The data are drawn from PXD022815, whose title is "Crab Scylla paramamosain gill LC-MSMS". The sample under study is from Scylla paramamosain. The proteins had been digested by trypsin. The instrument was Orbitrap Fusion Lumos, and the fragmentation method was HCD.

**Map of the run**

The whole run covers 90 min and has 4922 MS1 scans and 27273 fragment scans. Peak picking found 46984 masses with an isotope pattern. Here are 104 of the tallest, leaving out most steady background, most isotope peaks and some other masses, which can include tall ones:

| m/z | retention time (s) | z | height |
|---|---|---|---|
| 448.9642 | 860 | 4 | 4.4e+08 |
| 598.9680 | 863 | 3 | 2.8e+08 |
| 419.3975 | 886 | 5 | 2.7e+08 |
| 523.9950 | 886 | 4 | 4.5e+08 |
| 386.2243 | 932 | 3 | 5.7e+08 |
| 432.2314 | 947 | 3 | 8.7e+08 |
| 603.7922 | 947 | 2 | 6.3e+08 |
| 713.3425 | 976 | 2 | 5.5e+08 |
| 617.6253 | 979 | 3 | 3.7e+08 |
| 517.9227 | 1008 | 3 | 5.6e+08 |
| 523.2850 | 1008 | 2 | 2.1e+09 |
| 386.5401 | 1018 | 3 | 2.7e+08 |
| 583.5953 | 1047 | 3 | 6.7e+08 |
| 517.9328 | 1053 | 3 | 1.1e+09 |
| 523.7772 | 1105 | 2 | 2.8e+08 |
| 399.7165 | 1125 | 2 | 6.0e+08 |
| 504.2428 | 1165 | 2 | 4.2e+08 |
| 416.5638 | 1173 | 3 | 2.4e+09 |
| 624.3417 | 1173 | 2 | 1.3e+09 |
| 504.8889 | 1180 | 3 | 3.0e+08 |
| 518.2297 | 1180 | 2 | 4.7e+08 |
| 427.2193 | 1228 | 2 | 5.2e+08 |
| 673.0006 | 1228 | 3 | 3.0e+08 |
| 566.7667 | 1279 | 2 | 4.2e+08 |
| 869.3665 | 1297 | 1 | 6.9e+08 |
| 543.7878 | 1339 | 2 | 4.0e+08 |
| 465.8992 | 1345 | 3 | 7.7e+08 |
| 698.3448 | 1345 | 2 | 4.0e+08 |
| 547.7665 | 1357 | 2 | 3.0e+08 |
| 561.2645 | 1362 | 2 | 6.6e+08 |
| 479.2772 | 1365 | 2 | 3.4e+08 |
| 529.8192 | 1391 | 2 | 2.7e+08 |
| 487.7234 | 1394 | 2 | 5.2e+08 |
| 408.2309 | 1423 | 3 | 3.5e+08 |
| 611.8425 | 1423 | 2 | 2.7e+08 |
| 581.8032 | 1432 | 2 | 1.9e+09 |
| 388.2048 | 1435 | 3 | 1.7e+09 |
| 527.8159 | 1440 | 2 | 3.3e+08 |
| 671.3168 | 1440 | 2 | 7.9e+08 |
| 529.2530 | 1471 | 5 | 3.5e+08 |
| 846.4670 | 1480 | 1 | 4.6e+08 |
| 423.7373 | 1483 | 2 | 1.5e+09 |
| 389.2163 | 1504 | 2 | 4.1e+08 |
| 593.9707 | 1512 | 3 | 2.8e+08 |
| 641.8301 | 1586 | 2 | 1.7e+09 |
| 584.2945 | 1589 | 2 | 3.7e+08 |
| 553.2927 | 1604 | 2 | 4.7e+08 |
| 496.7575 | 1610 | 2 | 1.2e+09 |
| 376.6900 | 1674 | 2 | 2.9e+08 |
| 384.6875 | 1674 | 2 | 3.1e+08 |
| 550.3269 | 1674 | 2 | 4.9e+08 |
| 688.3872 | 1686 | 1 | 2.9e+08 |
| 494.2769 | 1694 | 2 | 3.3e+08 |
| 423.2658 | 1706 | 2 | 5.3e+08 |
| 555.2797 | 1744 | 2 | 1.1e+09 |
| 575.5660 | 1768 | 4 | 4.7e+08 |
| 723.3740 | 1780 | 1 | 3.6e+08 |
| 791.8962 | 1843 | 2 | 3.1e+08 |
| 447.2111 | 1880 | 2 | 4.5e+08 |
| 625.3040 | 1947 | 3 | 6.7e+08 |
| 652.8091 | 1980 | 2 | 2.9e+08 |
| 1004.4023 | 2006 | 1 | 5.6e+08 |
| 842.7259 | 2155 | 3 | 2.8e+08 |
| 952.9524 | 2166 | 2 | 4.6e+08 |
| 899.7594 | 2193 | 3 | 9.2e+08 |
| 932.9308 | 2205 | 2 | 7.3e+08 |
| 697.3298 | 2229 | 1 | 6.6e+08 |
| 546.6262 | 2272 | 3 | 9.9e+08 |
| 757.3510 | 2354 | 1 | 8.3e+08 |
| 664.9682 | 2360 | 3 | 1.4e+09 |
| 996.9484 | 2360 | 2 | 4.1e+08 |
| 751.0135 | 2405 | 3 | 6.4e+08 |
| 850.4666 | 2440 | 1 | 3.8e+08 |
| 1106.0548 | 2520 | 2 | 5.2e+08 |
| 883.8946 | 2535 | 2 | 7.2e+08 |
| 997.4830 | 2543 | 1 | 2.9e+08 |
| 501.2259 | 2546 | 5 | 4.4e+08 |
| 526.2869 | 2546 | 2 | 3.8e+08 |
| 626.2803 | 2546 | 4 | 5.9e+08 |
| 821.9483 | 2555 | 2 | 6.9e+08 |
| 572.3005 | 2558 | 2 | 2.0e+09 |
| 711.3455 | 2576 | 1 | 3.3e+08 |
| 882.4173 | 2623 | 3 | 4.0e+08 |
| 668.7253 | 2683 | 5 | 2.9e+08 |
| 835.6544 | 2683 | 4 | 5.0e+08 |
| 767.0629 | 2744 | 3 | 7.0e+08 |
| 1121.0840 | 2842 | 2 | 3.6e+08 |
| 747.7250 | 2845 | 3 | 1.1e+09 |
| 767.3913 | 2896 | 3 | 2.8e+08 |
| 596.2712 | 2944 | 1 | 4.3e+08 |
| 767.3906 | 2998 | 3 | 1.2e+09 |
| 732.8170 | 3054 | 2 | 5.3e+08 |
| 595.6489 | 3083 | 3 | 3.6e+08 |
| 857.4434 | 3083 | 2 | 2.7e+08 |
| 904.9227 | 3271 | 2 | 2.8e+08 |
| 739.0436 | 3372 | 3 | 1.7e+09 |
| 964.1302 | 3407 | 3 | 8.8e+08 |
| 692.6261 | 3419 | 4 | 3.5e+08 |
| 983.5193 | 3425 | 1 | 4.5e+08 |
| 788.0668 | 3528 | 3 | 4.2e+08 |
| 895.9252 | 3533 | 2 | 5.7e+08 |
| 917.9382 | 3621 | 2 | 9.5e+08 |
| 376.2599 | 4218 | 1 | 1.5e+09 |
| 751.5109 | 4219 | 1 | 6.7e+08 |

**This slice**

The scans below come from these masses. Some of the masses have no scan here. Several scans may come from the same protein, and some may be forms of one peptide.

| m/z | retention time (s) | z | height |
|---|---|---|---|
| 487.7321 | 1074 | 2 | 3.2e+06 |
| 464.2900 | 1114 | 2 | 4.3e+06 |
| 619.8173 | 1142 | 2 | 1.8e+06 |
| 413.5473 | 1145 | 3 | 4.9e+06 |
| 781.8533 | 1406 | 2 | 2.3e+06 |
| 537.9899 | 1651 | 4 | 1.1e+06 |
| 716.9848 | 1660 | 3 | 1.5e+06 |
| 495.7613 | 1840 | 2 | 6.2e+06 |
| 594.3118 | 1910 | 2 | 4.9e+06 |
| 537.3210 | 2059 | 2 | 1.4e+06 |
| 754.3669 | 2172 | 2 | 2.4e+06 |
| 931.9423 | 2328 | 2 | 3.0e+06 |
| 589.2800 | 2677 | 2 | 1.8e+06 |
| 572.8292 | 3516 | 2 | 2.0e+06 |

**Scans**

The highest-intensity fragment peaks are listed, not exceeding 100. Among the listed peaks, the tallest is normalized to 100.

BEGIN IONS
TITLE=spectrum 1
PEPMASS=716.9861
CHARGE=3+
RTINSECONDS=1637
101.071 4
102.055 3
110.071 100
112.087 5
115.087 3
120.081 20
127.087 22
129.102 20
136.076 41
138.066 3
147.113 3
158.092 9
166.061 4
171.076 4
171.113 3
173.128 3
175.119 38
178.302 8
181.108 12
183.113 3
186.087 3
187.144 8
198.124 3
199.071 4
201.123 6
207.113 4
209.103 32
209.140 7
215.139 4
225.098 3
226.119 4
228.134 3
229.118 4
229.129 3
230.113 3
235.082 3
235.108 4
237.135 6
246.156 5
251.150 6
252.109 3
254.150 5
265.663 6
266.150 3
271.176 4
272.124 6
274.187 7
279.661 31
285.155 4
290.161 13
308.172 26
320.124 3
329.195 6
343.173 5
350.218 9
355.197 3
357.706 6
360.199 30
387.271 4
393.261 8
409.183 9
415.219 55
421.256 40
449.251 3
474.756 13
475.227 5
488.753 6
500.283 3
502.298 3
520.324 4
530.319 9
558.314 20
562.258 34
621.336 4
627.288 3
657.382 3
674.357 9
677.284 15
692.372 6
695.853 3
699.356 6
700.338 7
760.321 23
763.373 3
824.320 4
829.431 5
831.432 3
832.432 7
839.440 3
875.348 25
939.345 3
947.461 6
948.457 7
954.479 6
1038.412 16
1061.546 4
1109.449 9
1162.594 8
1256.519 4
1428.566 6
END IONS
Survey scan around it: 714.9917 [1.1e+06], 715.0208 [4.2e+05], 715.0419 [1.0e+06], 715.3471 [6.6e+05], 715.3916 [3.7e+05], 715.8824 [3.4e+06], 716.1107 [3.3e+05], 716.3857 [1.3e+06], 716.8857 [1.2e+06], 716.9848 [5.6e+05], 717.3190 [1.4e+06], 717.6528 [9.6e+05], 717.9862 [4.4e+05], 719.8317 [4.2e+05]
Explained peaks: 110.07 (imm H), 112.09 (imm R-NH3), 120.08 (imm F), 136.08 (imm Y), 158.09 (y1-NH3), 171.11 (internal AV), 175.12 (y1), 181.11 (a2), 186.09 (internal NA), 207.11 (internal AY-CO), 209.10 (b2), 209.14 (internal HV-CO), 229.13 (y2-NH3), 235.11 (internal AY), 237.14 (internal HV), 246.16 (y2), 251.15 (internal IH), 272.12 (internal VGD), 279.66 (b5 2+), 290.16 (b3-H2O), 308.17 (b3), 320.12 (internal GDF), 329.20 (b6 2+), 343.17 (y3-NH3), 350.22 (internal VIH), 357.71 (b7 2+), 360.20 (y3), 393.26 (a4), 409.18 (internal HVGD), 415.22 (b8 2+), 421.26 (b4), 475.23 (y4), 488.75 (b9 2+), 530.32 (a5), 558.31 (b5), 562.26 (y5), 657.38 (b6), 677.28 (y6), 760.32 (y7-CH4SO), 824.32 (y7), 829.43 (b8), 875.35 (y8-CH4SO), 939.35 (y8), 1038.41 (y9-CH4SO), 1109.45 (y10-CH4SO), 1256.52 (y11-CH4SO), 1428.57 (y13-CH4SO)
Call: HAVIHVGDFAYDM(ox)DSDNAR
Confidence in the match: 0.99
Other candidates: none found

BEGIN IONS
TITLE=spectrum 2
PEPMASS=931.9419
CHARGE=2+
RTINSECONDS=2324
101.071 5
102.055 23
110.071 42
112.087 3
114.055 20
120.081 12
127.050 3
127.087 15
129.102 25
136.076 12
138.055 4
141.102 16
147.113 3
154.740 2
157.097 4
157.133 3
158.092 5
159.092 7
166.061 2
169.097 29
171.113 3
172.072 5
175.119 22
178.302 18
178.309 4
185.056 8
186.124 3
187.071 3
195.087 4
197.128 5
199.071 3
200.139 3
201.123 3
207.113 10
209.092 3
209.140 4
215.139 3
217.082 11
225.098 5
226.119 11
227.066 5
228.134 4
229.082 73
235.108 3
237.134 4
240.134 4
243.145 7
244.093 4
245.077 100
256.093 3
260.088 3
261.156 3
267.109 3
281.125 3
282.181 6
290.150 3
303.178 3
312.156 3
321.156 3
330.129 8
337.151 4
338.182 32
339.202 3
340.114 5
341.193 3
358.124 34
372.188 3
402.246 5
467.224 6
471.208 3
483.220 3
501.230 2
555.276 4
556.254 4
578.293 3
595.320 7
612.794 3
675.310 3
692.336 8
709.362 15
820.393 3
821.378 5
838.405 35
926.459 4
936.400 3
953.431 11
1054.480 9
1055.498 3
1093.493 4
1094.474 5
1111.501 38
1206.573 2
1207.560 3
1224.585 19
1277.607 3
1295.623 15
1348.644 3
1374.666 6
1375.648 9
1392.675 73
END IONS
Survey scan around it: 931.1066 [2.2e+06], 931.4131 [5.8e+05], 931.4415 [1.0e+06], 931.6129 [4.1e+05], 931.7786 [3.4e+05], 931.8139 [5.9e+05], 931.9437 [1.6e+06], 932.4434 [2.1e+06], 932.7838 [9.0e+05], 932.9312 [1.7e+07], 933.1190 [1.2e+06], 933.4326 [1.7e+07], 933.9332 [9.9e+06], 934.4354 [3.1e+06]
Explained peaks: 102.06 (imm E), 112.09 (imm R-NH3), 114.06 (b1), 136.08 (imm Y), 141.10 (internal PA-CO), 158.09 (y1-NH3), 169.10 (internal PA), 171.11 (internal LG), 175.12 (y1), 199.07 (internal TD-H2O), 217.08 (internal TD), 227.07 (internal DE-H2O), 229.08 (b2), 243.15 (internal NK), 244.09 (internal EN), 245.08 (internal DE), 282.18 (internal IPA), 321.16 (y2-NH3), 330.13 (a3), 338.18 (y2), 339.20 (internal PALG), 340.11 (b3-H2O), 358.12 (b3), 372.19 (internal ENK), 467.22 (y3), 471.21 (b4), 501.23 (internal ENKE), 555.28 (internal PALGTD), 556.25 (y9 2+), 578.29 (y4-NH3), 595.32 (y4), 612.79 (y10 2+), 692.34 (y5-NH3), 709.36 (y5), 820.39 (y6-H2O), 821.38 (y6-NH3), 838.41 (y6), 936.40 (y7-NH3), 953.43 (y7), 1054.48 (y8), 1093.49 (y9-H2O), 1094.47 (y9-NH3), 1111.50 (y9), 1206.57 (y10-H2O), 1207.56 (y10-NH3), 1224.59 (y10), 1277.61 (y11-H2O), 1295.62 (y11), 1374.67 (y12-H2O), 1375.65 (y12-NH3), 1392.68 (y12)
Call: (ac)-ADEIPALGTDENKEYR
Confidence in the match: 0.99
Other candidates: none found

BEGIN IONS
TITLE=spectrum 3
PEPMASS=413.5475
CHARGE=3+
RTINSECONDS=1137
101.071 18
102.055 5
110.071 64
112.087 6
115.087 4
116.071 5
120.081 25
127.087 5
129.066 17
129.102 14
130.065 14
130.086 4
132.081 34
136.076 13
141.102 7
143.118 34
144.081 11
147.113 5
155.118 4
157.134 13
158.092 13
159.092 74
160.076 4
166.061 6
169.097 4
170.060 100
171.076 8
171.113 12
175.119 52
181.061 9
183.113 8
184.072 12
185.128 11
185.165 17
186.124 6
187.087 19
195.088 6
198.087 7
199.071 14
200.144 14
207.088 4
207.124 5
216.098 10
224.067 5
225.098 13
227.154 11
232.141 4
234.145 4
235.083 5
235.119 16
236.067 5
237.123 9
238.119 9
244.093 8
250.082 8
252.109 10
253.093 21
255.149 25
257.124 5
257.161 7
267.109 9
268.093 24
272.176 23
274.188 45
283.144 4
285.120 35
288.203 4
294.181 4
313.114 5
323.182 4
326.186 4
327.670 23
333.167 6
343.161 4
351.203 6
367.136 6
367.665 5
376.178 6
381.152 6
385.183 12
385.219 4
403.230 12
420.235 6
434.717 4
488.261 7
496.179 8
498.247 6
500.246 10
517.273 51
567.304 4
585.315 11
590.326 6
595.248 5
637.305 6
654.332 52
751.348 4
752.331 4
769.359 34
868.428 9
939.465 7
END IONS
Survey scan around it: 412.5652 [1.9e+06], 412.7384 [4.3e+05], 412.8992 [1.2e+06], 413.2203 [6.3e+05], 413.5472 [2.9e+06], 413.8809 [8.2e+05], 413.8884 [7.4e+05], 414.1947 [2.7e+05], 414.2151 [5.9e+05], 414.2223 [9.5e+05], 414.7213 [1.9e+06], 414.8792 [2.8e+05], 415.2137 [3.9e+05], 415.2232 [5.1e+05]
Explained peaks: 102.06 (imm E), 110.07 (imm H), 112.09 (imm R-NH3), 158.09 (y1-NH3), 159.09 (imm W), 175.12 (y1), 257.16 (y2-NH3), 272.18 (a2), 274.19 (y2), 327.67 (y5 2+), 343.16 (internal NEV), 367.14 (internal DHN), 376.18 (y6-H2O 2+), 381.15 (internal HNE), 385.18 (y6 2+), 385.22 (y3-H2O), 403.23 (y3), 434.72 (y7 2+), 496.18 (internal DHNE), 500.25 (y4-NH3), 517.27 (y4), 637.31 (y5-NH3), 654.33 (y5), 751.35 (y6-H2O), 752.33 (y6-NH3), 769.36 (y6), 868.43 (y7), 939.47 (y8)
Call: WIAVDHNEVR
Confidence in the match: 0.99
Other candidates: none found

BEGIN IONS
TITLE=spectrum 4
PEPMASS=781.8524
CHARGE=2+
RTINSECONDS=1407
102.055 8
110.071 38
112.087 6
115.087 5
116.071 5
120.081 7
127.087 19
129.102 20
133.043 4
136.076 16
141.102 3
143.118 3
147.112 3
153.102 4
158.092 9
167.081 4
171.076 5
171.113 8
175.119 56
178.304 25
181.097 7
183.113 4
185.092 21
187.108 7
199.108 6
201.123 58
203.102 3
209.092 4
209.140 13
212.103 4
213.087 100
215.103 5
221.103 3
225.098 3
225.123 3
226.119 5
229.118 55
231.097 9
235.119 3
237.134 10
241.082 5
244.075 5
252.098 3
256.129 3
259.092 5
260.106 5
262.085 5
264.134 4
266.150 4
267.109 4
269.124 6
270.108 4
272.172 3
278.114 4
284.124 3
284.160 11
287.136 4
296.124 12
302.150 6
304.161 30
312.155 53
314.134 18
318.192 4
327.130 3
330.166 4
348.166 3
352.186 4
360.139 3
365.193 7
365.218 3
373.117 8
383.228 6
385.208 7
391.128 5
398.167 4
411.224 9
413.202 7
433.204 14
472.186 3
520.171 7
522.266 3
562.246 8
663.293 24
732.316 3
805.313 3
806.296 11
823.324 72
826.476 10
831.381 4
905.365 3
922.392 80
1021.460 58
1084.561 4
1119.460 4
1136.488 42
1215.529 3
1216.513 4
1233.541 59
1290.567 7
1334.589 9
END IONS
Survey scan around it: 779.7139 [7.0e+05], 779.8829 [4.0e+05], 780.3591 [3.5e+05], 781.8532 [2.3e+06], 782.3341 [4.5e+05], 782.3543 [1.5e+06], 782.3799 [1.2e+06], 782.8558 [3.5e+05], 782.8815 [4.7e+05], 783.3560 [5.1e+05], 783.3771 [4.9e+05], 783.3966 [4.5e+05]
Explained peaks: 102.06 (imm E), 112.09 (imm R-NH3), 133.04 (imm C(cam)), 158.09 (y1-NH3), 171.11 (internal TP-CO), 175.12 (y1), 181.10 (internal TP-H2O), 185.09 (internal PD-CO), 187.11 (internal DV-CO), 199.11 (internal TP), 201.12 (a2), 203.10 (internal ET-CO), 213.09 (internal PD), 215.10 (internal DV), 229.12 (b2), 231.10 (internal ET), 241.08 (internal EE-H2O), 244.08 (internal C(cam)T-H2O), 259.09 (internal EE), 260.11 (internal VC(cam)), 262.09 (internal C(cam)T), 287.14 (y2-NH3), 296.12 (internal TPD-H2O), 304.16 (y2), 312.16 (b3-H2O), 314.13 (internal TPD), 330.17 (b3), 360.14 (internal TEE), 373.12 (internal C(cam)TE-H2O), 391.13 (internal C(cam)TE), 411.22 (internal PDVV), 413.20 (internal TPDV), 433.20 (y3), 520.17 (internal C(cam)TEE), 562.25 (y4), 663.29 (y5), 732.32 (y12 2+), 805.31 (y6-H2O), 806.30 (y6-NH3), 823.32 (y6), 905.37 (y7-NH3), 922.39 (y7), 1021.46 (y8), 1119.46 (y9-NH3), 1136.49 (y9), 1215.53 (y10-H2O), 1216.51 (y10-NH3), 1233.54 (y10), 1334.59 (y11)
Call: VETPDVVC(cam)TEEER
Confidence in the match: 0.99
Other candidates: none found

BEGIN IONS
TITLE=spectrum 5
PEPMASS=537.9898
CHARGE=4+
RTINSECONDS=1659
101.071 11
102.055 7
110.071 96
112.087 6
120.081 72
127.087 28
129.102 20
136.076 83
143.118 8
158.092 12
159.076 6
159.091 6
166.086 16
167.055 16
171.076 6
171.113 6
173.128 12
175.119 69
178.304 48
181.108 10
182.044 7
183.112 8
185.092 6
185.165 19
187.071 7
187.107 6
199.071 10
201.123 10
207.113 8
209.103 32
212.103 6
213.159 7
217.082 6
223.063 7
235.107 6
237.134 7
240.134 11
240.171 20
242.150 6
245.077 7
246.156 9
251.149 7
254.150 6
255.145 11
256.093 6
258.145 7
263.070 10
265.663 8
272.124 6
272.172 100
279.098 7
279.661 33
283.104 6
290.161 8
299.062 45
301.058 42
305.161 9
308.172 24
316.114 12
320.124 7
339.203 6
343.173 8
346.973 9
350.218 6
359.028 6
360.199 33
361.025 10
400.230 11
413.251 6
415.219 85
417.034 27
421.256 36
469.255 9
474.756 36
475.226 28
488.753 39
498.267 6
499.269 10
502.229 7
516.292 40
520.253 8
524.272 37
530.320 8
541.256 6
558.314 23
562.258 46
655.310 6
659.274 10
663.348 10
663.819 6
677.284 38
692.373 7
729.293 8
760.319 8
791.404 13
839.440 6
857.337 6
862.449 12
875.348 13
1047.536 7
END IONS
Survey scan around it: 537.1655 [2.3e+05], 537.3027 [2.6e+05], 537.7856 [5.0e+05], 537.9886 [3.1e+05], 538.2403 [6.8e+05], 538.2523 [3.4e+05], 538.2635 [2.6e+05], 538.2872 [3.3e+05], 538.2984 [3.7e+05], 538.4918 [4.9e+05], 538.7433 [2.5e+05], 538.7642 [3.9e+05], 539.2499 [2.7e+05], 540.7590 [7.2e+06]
The same neutral mass as scan 1, in a different charge state and at about the same time. Shared peaks include that scan's b8 2+, b9 2+, y1, y2, y3, y4, y5 and y6.
Explained peaks: 110.07 (imm H), 112.09 (imm R-NH3), 120.08 (imm F), 136.08 (imm Y), 143.12 (internal AV-CO), 158.09 (y1-NH3), 171.11 (internal AV), 175.12 (y1), 181.11 (a2), 185.17 (internal VI-CO), 207.11 (internal AY-CO), 209.10 (b2), 213.16 (internal VI), 235.11 (internal AY), 237.13 (internal HV), 246.16 (y2), 251.15 (internal IH), 263.07 (internal DM(ox)), 272.12 (internal VGD), 279.10 (internal YD), 279.66 (b5 2+), 290.16 (b3-H2O), 308.17 (b3), 320.12 (internal GDF), 343.17 (y3-NH3), 350.22 (internal VIH), 360.20 (y3), 415.22 (b8 2+), 421.26 (b4), 475.23 (y4), 488.75 (b9 2+), 524.27 (b10 2+), 530.32 (a5), 558.31 (b5), 562.26 (y5), 659.27 (y6-H2O), 677.28 (y6), 760.32 (y7-CH4SO), 875.35 (y8-CH4SO), 1047.54 (b10)
Call: HAVIHVGDFAYDM(ox)DSDNAR
Confidence in the match: 0.99
Other candidates: none found

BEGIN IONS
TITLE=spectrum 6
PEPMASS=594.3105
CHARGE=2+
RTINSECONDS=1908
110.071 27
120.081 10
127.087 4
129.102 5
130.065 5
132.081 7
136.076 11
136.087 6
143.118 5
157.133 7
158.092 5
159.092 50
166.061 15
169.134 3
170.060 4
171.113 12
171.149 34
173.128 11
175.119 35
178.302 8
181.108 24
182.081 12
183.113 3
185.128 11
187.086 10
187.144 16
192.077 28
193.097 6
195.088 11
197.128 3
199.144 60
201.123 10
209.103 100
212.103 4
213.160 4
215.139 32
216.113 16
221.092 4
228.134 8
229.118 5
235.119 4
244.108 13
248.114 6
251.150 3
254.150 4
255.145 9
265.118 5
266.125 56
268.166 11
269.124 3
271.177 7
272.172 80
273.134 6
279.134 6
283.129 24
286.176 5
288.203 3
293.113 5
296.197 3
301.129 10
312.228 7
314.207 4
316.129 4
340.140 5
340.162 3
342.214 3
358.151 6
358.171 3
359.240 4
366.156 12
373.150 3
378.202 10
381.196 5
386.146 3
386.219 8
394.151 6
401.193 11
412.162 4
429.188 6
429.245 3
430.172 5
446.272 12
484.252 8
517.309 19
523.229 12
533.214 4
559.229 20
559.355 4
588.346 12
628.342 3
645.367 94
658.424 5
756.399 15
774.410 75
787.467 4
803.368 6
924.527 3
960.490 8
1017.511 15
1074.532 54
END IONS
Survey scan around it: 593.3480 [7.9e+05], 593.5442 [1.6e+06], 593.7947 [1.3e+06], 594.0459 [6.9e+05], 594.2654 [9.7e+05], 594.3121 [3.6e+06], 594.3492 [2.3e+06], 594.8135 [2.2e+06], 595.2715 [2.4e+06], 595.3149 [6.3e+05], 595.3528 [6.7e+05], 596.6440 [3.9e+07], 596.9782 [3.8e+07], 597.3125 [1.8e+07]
Explained peaks: 143.12 (a2), 158.09 (y1-NH3), 159.09 (imm W), 171.11 (b2), 175.12 (y1), 228.13 (b3), 271.18 (y2-NH3), 288.20 (y2), 301.13 (internal GGW), 342.21 (y3-NH3), 359.24 (y3), 373.15 (internal GWE), 429.25 (y4-NH3), 430.17 (internal GGWE), 446.27 (y4), 517.31 (y5), 588.35 (y6), 628.34 (y7-NH3), 645.37 (y7), 756.40 (y8-H2O), 774.41 (y8), 960.49 (y9), 1017.51 (y10), 1074.53 (y11)
Call: IGGWEGAASAIR
Confidence in the match: 0.99
Other candidates: none found

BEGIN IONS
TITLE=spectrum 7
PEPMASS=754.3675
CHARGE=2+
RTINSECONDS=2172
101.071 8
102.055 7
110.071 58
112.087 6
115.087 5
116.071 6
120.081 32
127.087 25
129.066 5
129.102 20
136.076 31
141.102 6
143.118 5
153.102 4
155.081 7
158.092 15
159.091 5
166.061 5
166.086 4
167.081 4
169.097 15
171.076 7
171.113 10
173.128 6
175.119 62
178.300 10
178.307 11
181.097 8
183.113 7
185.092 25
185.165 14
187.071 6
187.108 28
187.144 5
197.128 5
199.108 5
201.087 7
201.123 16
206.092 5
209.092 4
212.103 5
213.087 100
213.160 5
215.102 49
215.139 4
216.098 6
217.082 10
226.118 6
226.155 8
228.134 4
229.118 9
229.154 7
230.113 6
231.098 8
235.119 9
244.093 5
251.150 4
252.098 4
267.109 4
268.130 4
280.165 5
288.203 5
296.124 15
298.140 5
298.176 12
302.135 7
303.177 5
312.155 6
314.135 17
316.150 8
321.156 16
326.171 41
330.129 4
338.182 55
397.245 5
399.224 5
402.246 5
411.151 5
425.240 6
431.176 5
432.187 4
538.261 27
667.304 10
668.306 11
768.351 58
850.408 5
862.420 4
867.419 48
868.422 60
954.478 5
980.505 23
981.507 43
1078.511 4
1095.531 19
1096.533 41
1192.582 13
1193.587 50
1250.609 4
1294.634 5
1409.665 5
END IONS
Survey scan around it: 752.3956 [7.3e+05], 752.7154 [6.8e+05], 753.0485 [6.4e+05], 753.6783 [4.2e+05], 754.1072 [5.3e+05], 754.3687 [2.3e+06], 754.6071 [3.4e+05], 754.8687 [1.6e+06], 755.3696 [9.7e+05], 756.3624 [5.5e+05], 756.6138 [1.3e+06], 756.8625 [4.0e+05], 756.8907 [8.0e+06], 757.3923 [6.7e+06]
Explained peaks: 102.06 (imm E), 112.09 (imm R-NH3), 136.08 (imm Y), 158.09 (y1-NH3), 175.12 (y1), 187.11 (a2), 215.10 (b2), 296.12 (internal DTP-H2O), 298.14 (b3-H2O), 302.14 (internal TEA), 314.14 (internal DTP), 316.15 (b3), 321.16 (y2-NH3), 326.17 (internal PDI), 330.13 (internal EAE), 338.18 (y2), 425.24 (internal PDIV), 431.18 (internal TEAE), 538.26 (y4), 667.30 (y5), 768.35 (y6), 867.42 (y7), 980.51 (y8), 1078.51 (y9-NH3), 1095.53 (y9), 1192.58 (y10)
Call: VDTPDIVTEAEYR
Confidence in the match: 0.99
Other candidates: none found

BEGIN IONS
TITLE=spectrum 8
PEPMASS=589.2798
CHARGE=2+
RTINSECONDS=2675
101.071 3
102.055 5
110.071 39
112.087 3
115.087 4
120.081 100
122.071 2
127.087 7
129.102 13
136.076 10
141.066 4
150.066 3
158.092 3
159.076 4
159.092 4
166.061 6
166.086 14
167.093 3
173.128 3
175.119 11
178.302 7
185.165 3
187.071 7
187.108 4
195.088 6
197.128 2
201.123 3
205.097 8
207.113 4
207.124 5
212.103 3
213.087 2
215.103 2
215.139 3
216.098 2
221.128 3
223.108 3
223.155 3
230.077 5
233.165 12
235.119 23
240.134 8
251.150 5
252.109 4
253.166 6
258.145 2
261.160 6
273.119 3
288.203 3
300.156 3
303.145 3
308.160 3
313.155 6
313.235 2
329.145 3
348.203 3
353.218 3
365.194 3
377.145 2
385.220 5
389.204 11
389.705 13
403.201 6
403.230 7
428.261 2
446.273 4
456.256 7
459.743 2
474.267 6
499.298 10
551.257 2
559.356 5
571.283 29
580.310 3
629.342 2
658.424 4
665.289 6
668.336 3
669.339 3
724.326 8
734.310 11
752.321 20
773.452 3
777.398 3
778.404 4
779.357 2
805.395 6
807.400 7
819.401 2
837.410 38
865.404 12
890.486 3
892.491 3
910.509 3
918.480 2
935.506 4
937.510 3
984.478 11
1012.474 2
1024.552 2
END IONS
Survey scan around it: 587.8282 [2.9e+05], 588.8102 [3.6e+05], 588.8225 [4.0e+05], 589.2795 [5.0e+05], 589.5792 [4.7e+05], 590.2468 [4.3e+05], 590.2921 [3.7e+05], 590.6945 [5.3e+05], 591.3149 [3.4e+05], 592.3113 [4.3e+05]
Explained peaks: 102.06 (imm E), 112.09 (imm R-NH3), 120.08 (imm F), 136.08 (imm Y), 166.09 (y1), 303.15 (b2-NH3), 313.16 (y2), 665.29 (b5), 724.33 (a6), 734.31 (b6-H2O), 752.32 (b6), 837.41 (a7), 865.40 (b7), 984.48 (a8), 1012.47 (b8)
Call: YRDTESLFF
Confidence in the match: 0.50
Other candidates: none of these (prob. 0.50)

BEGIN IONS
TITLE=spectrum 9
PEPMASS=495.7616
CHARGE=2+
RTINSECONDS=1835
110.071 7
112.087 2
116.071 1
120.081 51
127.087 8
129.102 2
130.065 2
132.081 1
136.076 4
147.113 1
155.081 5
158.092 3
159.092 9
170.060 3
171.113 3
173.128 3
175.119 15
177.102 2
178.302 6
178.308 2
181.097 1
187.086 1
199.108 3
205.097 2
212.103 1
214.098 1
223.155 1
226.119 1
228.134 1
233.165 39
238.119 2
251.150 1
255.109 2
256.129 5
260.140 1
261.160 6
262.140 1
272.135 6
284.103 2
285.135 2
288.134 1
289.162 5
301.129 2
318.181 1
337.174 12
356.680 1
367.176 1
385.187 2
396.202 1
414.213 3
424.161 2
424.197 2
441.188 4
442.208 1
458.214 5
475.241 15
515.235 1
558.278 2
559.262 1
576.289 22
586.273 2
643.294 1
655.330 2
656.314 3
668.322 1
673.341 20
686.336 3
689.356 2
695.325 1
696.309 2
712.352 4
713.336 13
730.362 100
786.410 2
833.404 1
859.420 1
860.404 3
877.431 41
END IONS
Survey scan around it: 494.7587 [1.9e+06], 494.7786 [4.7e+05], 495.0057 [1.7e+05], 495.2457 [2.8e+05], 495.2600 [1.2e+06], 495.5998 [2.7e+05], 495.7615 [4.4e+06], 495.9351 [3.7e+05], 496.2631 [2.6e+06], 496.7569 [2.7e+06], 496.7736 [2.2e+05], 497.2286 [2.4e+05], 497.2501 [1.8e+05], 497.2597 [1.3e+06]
Explained peaks: 112.09 (imm R-NH3), 120.08 (imm F), 127.09 (internal GP-CO), 155.08 (internal GP), 158.09 (y1-NH3), 159.09 (imm W), 171.11 (internal PT-CO), 175.12 (y1), 177.10 (internal FG-CO), 181.10 (internal PT-H2O), 199.11 (internal PT), 205.10 (internal FG), 233.17 (a2), 238.12 (internal GPT-H2O), 256.13 (internal GPT), 260.14 (internal TW-CO), 261.16 (b2), 272.14 (y2-NH3), 288.13 (internal TW), 289.16 (y2), 301.13 (internal WN), 318.18 (b3), 337.17 (y5 2+), 356.68 (y6-H2O 2+), 367.18 (internal PTW-H2O), 385.19 (internal PTW), 442.21 (internal GPTW), 458.21 (y3-NH3), 475.24 (y3), 558.28 (y4-H2O), 559.26 (y4-NH3), 576.29 (y4), 655.33 (y5-H2O), 656.31 (y5-NH3), 673.34 (y5), 712.35 (y6-H2O), 713.34 (y6-NH3), 730.36 (y6), 859.42 (y7-H2O), 860.40 (y7-NH3), 877.43 (y7)
Call: IFGPTWNR
Confidence in the match: 0.99
Other candidates: none found

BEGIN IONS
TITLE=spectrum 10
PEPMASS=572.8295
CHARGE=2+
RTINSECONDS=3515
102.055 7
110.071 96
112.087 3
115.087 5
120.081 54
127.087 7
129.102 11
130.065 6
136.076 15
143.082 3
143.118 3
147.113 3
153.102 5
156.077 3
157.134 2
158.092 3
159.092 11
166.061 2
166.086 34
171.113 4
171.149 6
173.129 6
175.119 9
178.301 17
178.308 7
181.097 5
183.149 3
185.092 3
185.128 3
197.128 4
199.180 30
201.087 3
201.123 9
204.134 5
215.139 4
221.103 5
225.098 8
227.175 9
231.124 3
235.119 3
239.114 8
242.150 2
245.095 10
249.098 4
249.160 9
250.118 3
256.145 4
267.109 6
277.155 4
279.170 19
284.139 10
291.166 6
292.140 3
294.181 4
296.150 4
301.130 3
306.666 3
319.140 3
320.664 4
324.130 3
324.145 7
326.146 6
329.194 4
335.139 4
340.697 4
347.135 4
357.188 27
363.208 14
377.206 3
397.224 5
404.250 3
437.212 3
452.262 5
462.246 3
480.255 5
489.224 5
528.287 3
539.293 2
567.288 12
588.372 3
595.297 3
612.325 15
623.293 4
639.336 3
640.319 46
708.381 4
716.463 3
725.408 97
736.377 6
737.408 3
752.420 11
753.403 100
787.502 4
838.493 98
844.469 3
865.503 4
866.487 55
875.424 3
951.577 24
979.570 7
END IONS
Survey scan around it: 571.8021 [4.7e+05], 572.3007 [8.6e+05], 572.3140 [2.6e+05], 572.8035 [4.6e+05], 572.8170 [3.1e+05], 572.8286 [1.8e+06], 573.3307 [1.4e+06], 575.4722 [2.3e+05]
Explained peaks: 102.06 (imm E), 112.09 (imm R-NH3), 120.08 (imm F), 159.09 (imm W), 166.09 (y1), 201.09 (b2), 279.17 (y2), 320.66 (b5 2+), 329.19 (a3), 357.19 (b3), 377.21 (b6 2+), 397.22 (internal PWI), 437.21 (b4-NH3), 612.33 (a5), 623.29 (b5-NH3), 640.32 (b5), 725.41 (a6), 736.38 (b6-NH3), 753.40 (b6), 838.49 (a7), 866.49 (b7), 951.58 (a8), 979.57 (b8)
Call: AERPWIILF
Confidence in the match: 0.99
Other candidates: none found

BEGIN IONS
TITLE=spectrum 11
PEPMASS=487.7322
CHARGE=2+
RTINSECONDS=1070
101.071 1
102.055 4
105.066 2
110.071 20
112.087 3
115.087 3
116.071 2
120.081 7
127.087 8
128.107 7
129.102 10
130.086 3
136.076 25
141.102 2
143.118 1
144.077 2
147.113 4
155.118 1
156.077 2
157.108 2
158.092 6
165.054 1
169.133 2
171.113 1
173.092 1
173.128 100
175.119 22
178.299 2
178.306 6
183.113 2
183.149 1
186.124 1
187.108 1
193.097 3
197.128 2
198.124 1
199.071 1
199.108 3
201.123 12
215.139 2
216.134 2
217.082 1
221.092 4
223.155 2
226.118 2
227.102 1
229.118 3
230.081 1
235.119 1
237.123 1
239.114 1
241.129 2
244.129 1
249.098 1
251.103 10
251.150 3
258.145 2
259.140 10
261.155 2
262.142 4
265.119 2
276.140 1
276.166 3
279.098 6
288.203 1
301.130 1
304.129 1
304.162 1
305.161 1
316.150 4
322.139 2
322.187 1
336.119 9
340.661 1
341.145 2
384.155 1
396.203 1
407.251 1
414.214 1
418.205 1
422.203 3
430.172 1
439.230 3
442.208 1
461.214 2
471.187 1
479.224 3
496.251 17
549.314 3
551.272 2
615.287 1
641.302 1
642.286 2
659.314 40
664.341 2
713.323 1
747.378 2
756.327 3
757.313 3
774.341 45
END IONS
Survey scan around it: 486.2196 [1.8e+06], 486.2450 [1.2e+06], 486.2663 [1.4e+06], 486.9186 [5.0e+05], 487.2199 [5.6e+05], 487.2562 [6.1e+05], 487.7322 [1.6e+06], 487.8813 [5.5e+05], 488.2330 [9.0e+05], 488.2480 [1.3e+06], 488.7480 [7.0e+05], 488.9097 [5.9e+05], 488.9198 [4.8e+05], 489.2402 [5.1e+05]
Explained peaks: 112.09 (imm R-NH3), 136.08 (imm Y), 157.11 (y1-H2O), 158.09 (y1-NH3), 173.13 (a2), 175.12 (y1), 183.11 (b2-H2O), 193.10 (internal YG-CO), 201.12 (b2), 221.09 (internal YG), 229.12 (internal ID), 237.12 (internal YT-CO), 251.10 (internal DY-CO), 259.14 (y2-NH3), 265.12 (internal YT), 276.17 (y2), 279.10 (internal DY), 304.13 (internal GYT-H2O), 316.15 (b3), 322.14 (internal GYT), 336.12 (internal DYG), 384.16 (internal YGY), 422.20 (y3-NH3), 439.23 (y3), 479.22 (p-NH3 2+), 496.25 (y4), 641.30 (y5-H2O), 642.29 (y5-NH3), 659.31 (y5), 756.33 (y6-H2O), 757.31 (y6-NH3), 774.34 (y6)
Call: SIDYGYTR
Confidence in the match: 0.99
Other candidates: none found

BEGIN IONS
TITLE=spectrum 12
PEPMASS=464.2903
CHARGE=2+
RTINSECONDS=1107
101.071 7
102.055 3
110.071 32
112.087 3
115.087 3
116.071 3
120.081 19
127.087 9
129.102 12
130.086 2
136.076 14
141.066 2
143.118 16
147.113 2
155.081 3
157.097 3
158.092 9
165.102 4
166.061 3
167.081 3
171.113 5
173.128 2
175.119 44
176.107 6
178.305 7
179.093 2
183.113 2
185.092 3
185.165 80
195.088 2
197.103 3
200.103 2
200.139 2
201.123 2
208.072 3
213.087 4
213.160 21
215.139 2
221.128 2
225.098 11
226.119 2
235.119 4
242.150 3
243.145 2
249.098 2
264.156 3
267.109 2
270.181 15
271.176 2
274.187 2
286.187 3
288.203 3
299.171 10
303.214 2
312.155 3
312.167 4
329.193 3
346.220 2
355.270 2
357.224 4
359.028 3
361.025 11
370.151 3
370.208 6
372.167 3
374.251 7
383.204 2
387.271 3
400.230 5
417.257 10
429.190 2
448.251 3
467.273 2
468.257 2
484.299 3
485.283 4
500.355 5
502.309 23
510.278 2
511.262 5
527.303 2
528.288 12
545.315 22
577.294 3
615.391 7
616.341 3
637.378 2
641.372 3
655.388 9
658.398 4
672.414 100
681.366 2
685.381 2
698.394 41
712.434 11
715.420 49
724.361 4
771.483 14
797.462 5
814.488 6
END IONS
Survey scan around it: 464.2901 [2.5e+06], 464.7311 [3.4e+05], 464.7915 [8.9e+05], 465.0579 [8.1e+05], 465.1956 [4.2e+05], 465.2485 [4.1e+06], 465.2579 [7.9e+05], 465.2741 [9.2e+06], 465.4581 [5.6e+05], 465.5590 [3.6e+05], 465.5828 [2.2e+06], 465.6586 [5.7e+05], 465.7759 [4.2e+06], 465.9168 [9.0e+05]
Explained peaks: 101.07 (imm Q), 112.09 (imm R-NH3), 158.09 (y1-NH3), 175.12 (y1), 185.17 (a2), 213.16 (b2), 270.18 (b3), 299.17 (internal GIQ), 329.19 (y2-NH3), 346.22 (y2), 370.21 (internal GIQA), 400.23 (y3-NH3), 417.26 (y3), 527.30 (y4-H2O), 528.29 (y4-NH3), 545.32 (y4), 641.37 (y5-NH3), 658.40 (y5), 698.39 (y6-NH3), 715.42 (y6), 797.46 (y7-NH3), 814.49 (y7)
Call: LVGIQAK(carb)R
Confidence in the match: 0.85
Other candidates: none of these (prob. 0.15)

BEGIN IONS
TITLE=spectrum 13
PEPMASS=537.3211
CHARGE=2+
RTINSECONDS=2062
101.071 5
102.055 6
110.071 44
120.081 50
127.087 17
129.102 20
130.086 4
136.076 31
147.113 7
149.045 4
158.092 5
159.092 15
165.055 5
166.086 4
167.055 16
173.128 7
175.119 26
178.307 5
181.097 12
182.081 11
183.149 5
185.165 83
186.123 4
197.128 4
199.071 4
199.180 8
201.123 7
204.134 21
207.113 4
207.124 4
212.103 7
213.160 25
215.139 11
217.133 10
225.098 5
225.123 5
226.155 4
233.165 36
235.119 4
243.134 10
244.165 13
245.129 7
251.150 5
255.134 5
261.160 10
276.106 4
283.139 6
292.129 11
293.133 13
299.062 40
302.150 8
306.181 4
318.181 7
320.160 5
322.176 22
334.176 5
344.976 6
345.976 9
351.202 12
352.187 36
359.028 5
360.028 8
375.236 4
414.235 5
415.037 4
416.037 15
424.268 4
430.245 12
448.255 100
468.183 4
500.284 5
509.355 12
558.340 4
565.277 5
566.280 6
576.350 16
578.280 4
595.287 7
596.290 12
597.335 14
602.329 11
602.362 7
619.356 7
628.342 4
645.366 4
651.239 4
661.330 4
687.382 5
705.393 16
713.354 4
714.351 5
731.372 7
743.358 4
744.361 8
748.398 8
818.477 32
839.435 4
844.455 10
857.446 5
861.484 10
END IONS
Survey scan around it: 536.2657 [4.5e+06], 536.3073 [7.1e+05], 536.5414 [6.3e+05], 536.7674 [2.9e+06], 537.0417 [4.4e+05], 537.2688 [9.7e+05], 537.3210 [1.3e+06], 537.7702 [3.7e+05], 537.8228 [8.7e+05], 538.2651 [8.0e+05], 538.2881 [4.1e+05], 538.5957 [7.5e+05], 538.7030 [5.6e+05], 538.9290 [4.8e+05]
Explained peaks: 102.06 (imm E), 120.08 (imm F), 129.10 (y1-H2O), 130.09 (y1-NH3), 147.11 (y1), 185.17 (a2), 186.12 (y2-H2O), 204.13 (y2), 213.16 (b2), 302.15 (internal PFG), 334.18 (y3-NH3), 351.20 (y3), 414.24 (internal IEK(carb)), 430.25 (y4-H2O), 448.26 (y4), 602.33 (y5-NH3), 619.36 (y5), 731.37 (y6-NH3), 748.40 (y6), 844.46 (y7-NH3), 861.48 (y7)
Call: VIIEK(carb)PFGK
Confidence in the match: 0.60
Other candidates: (carb)-VIIEKPFGK (prob. 0.20); none of these (prob. 0.20)
The fragments leave the site open.

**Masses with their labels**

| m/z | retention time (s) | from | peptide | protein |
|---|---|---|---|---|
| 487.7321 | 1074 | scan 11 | SIDYGYTR | Purple acid phosphatase (A0AAW0TAX0) |
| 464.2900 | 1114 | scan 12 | LVGIQAK(carb)R | Heat shock 70 kDa protein cognate 5 (A0AAW0TEX0) |
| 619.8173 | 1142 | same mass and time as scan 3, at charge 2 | WIAVDHNEVR | Farnesoic acid O-methyl transferase domain-containing protein (A0AAW0U204) |
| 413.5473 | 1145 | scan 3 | WIAVDHNEVR | Farnesoic acid O-methyl transferase domain-containing protein (A0AAW0U204) |
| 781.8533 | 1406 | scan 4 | VETPDVVC(cam)TEEER | Farnesoic acid O-methyl transferase domain-containing protein (A0AAW0U204) |
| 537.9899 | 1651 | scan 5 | HAVIHVGDFAYDM(ox)DSDNAR | Purple acid phosphatase (A0AAW0TAX0) |
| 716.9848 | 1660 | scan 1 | HAVIHVGDFAYDM(ox)DSDNAR | Purple acid phosphatase (A0AAW0TAX0) |
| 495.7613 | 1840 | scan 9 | IFGPTWNR | Glucose-6-phosphate 1-dehydrogenase (A0AAW0U7V5) |
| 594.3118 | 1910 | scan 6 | IGGWEGAASAIR | Farnesoic acid O-methyl transferase domain-containing protein (A0AAW0U204) |
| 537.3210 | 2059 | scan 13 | VIIEK(carb)PFGK (uncertain) | Glucose-6-phosphate 1-dehydrogenase (A0AAW0U7V5), if the peptide is right |
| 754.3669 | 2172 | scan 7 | VDTPDIVTEAEYR | Farnesoic acid O-methyl transferase domain-containing protein (A0AAW0U204) |
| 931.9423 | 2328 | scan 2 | (ac)-ADEIPALGTDENKEYR | Farnesoic acid O-methyl transferase domain-containing protein (A0AAW0U204) |
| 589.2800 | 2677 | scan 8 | YRDTESLFF (only a guess) | Purple acid phosphatase (A0AAW0TAX0), if the peptide is right |
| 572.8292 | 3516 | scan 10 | AERPWIILF | Purple acid phosphatase (A0AAW0TAX0) |

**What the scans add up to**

- Scans 1, 5, 10 and 11: 3 peptides of Purple acid phosphatase (O3P69_009319, A0AAW0TAX0). These scans cover residues 187-205, 304-312 and 421-428 of its 471 residues. Scan 8 may belong here too.
- Scans 2, 3, 4, 6 and 7: 5 peptides of Farnesoic acid O-methyl transferase domain-containing protein (O3P69_006793, A0AAW0U204). These scans cover residues 2-17, 55-66, 76-88, 91-100 and 217-229 of its 280 residues.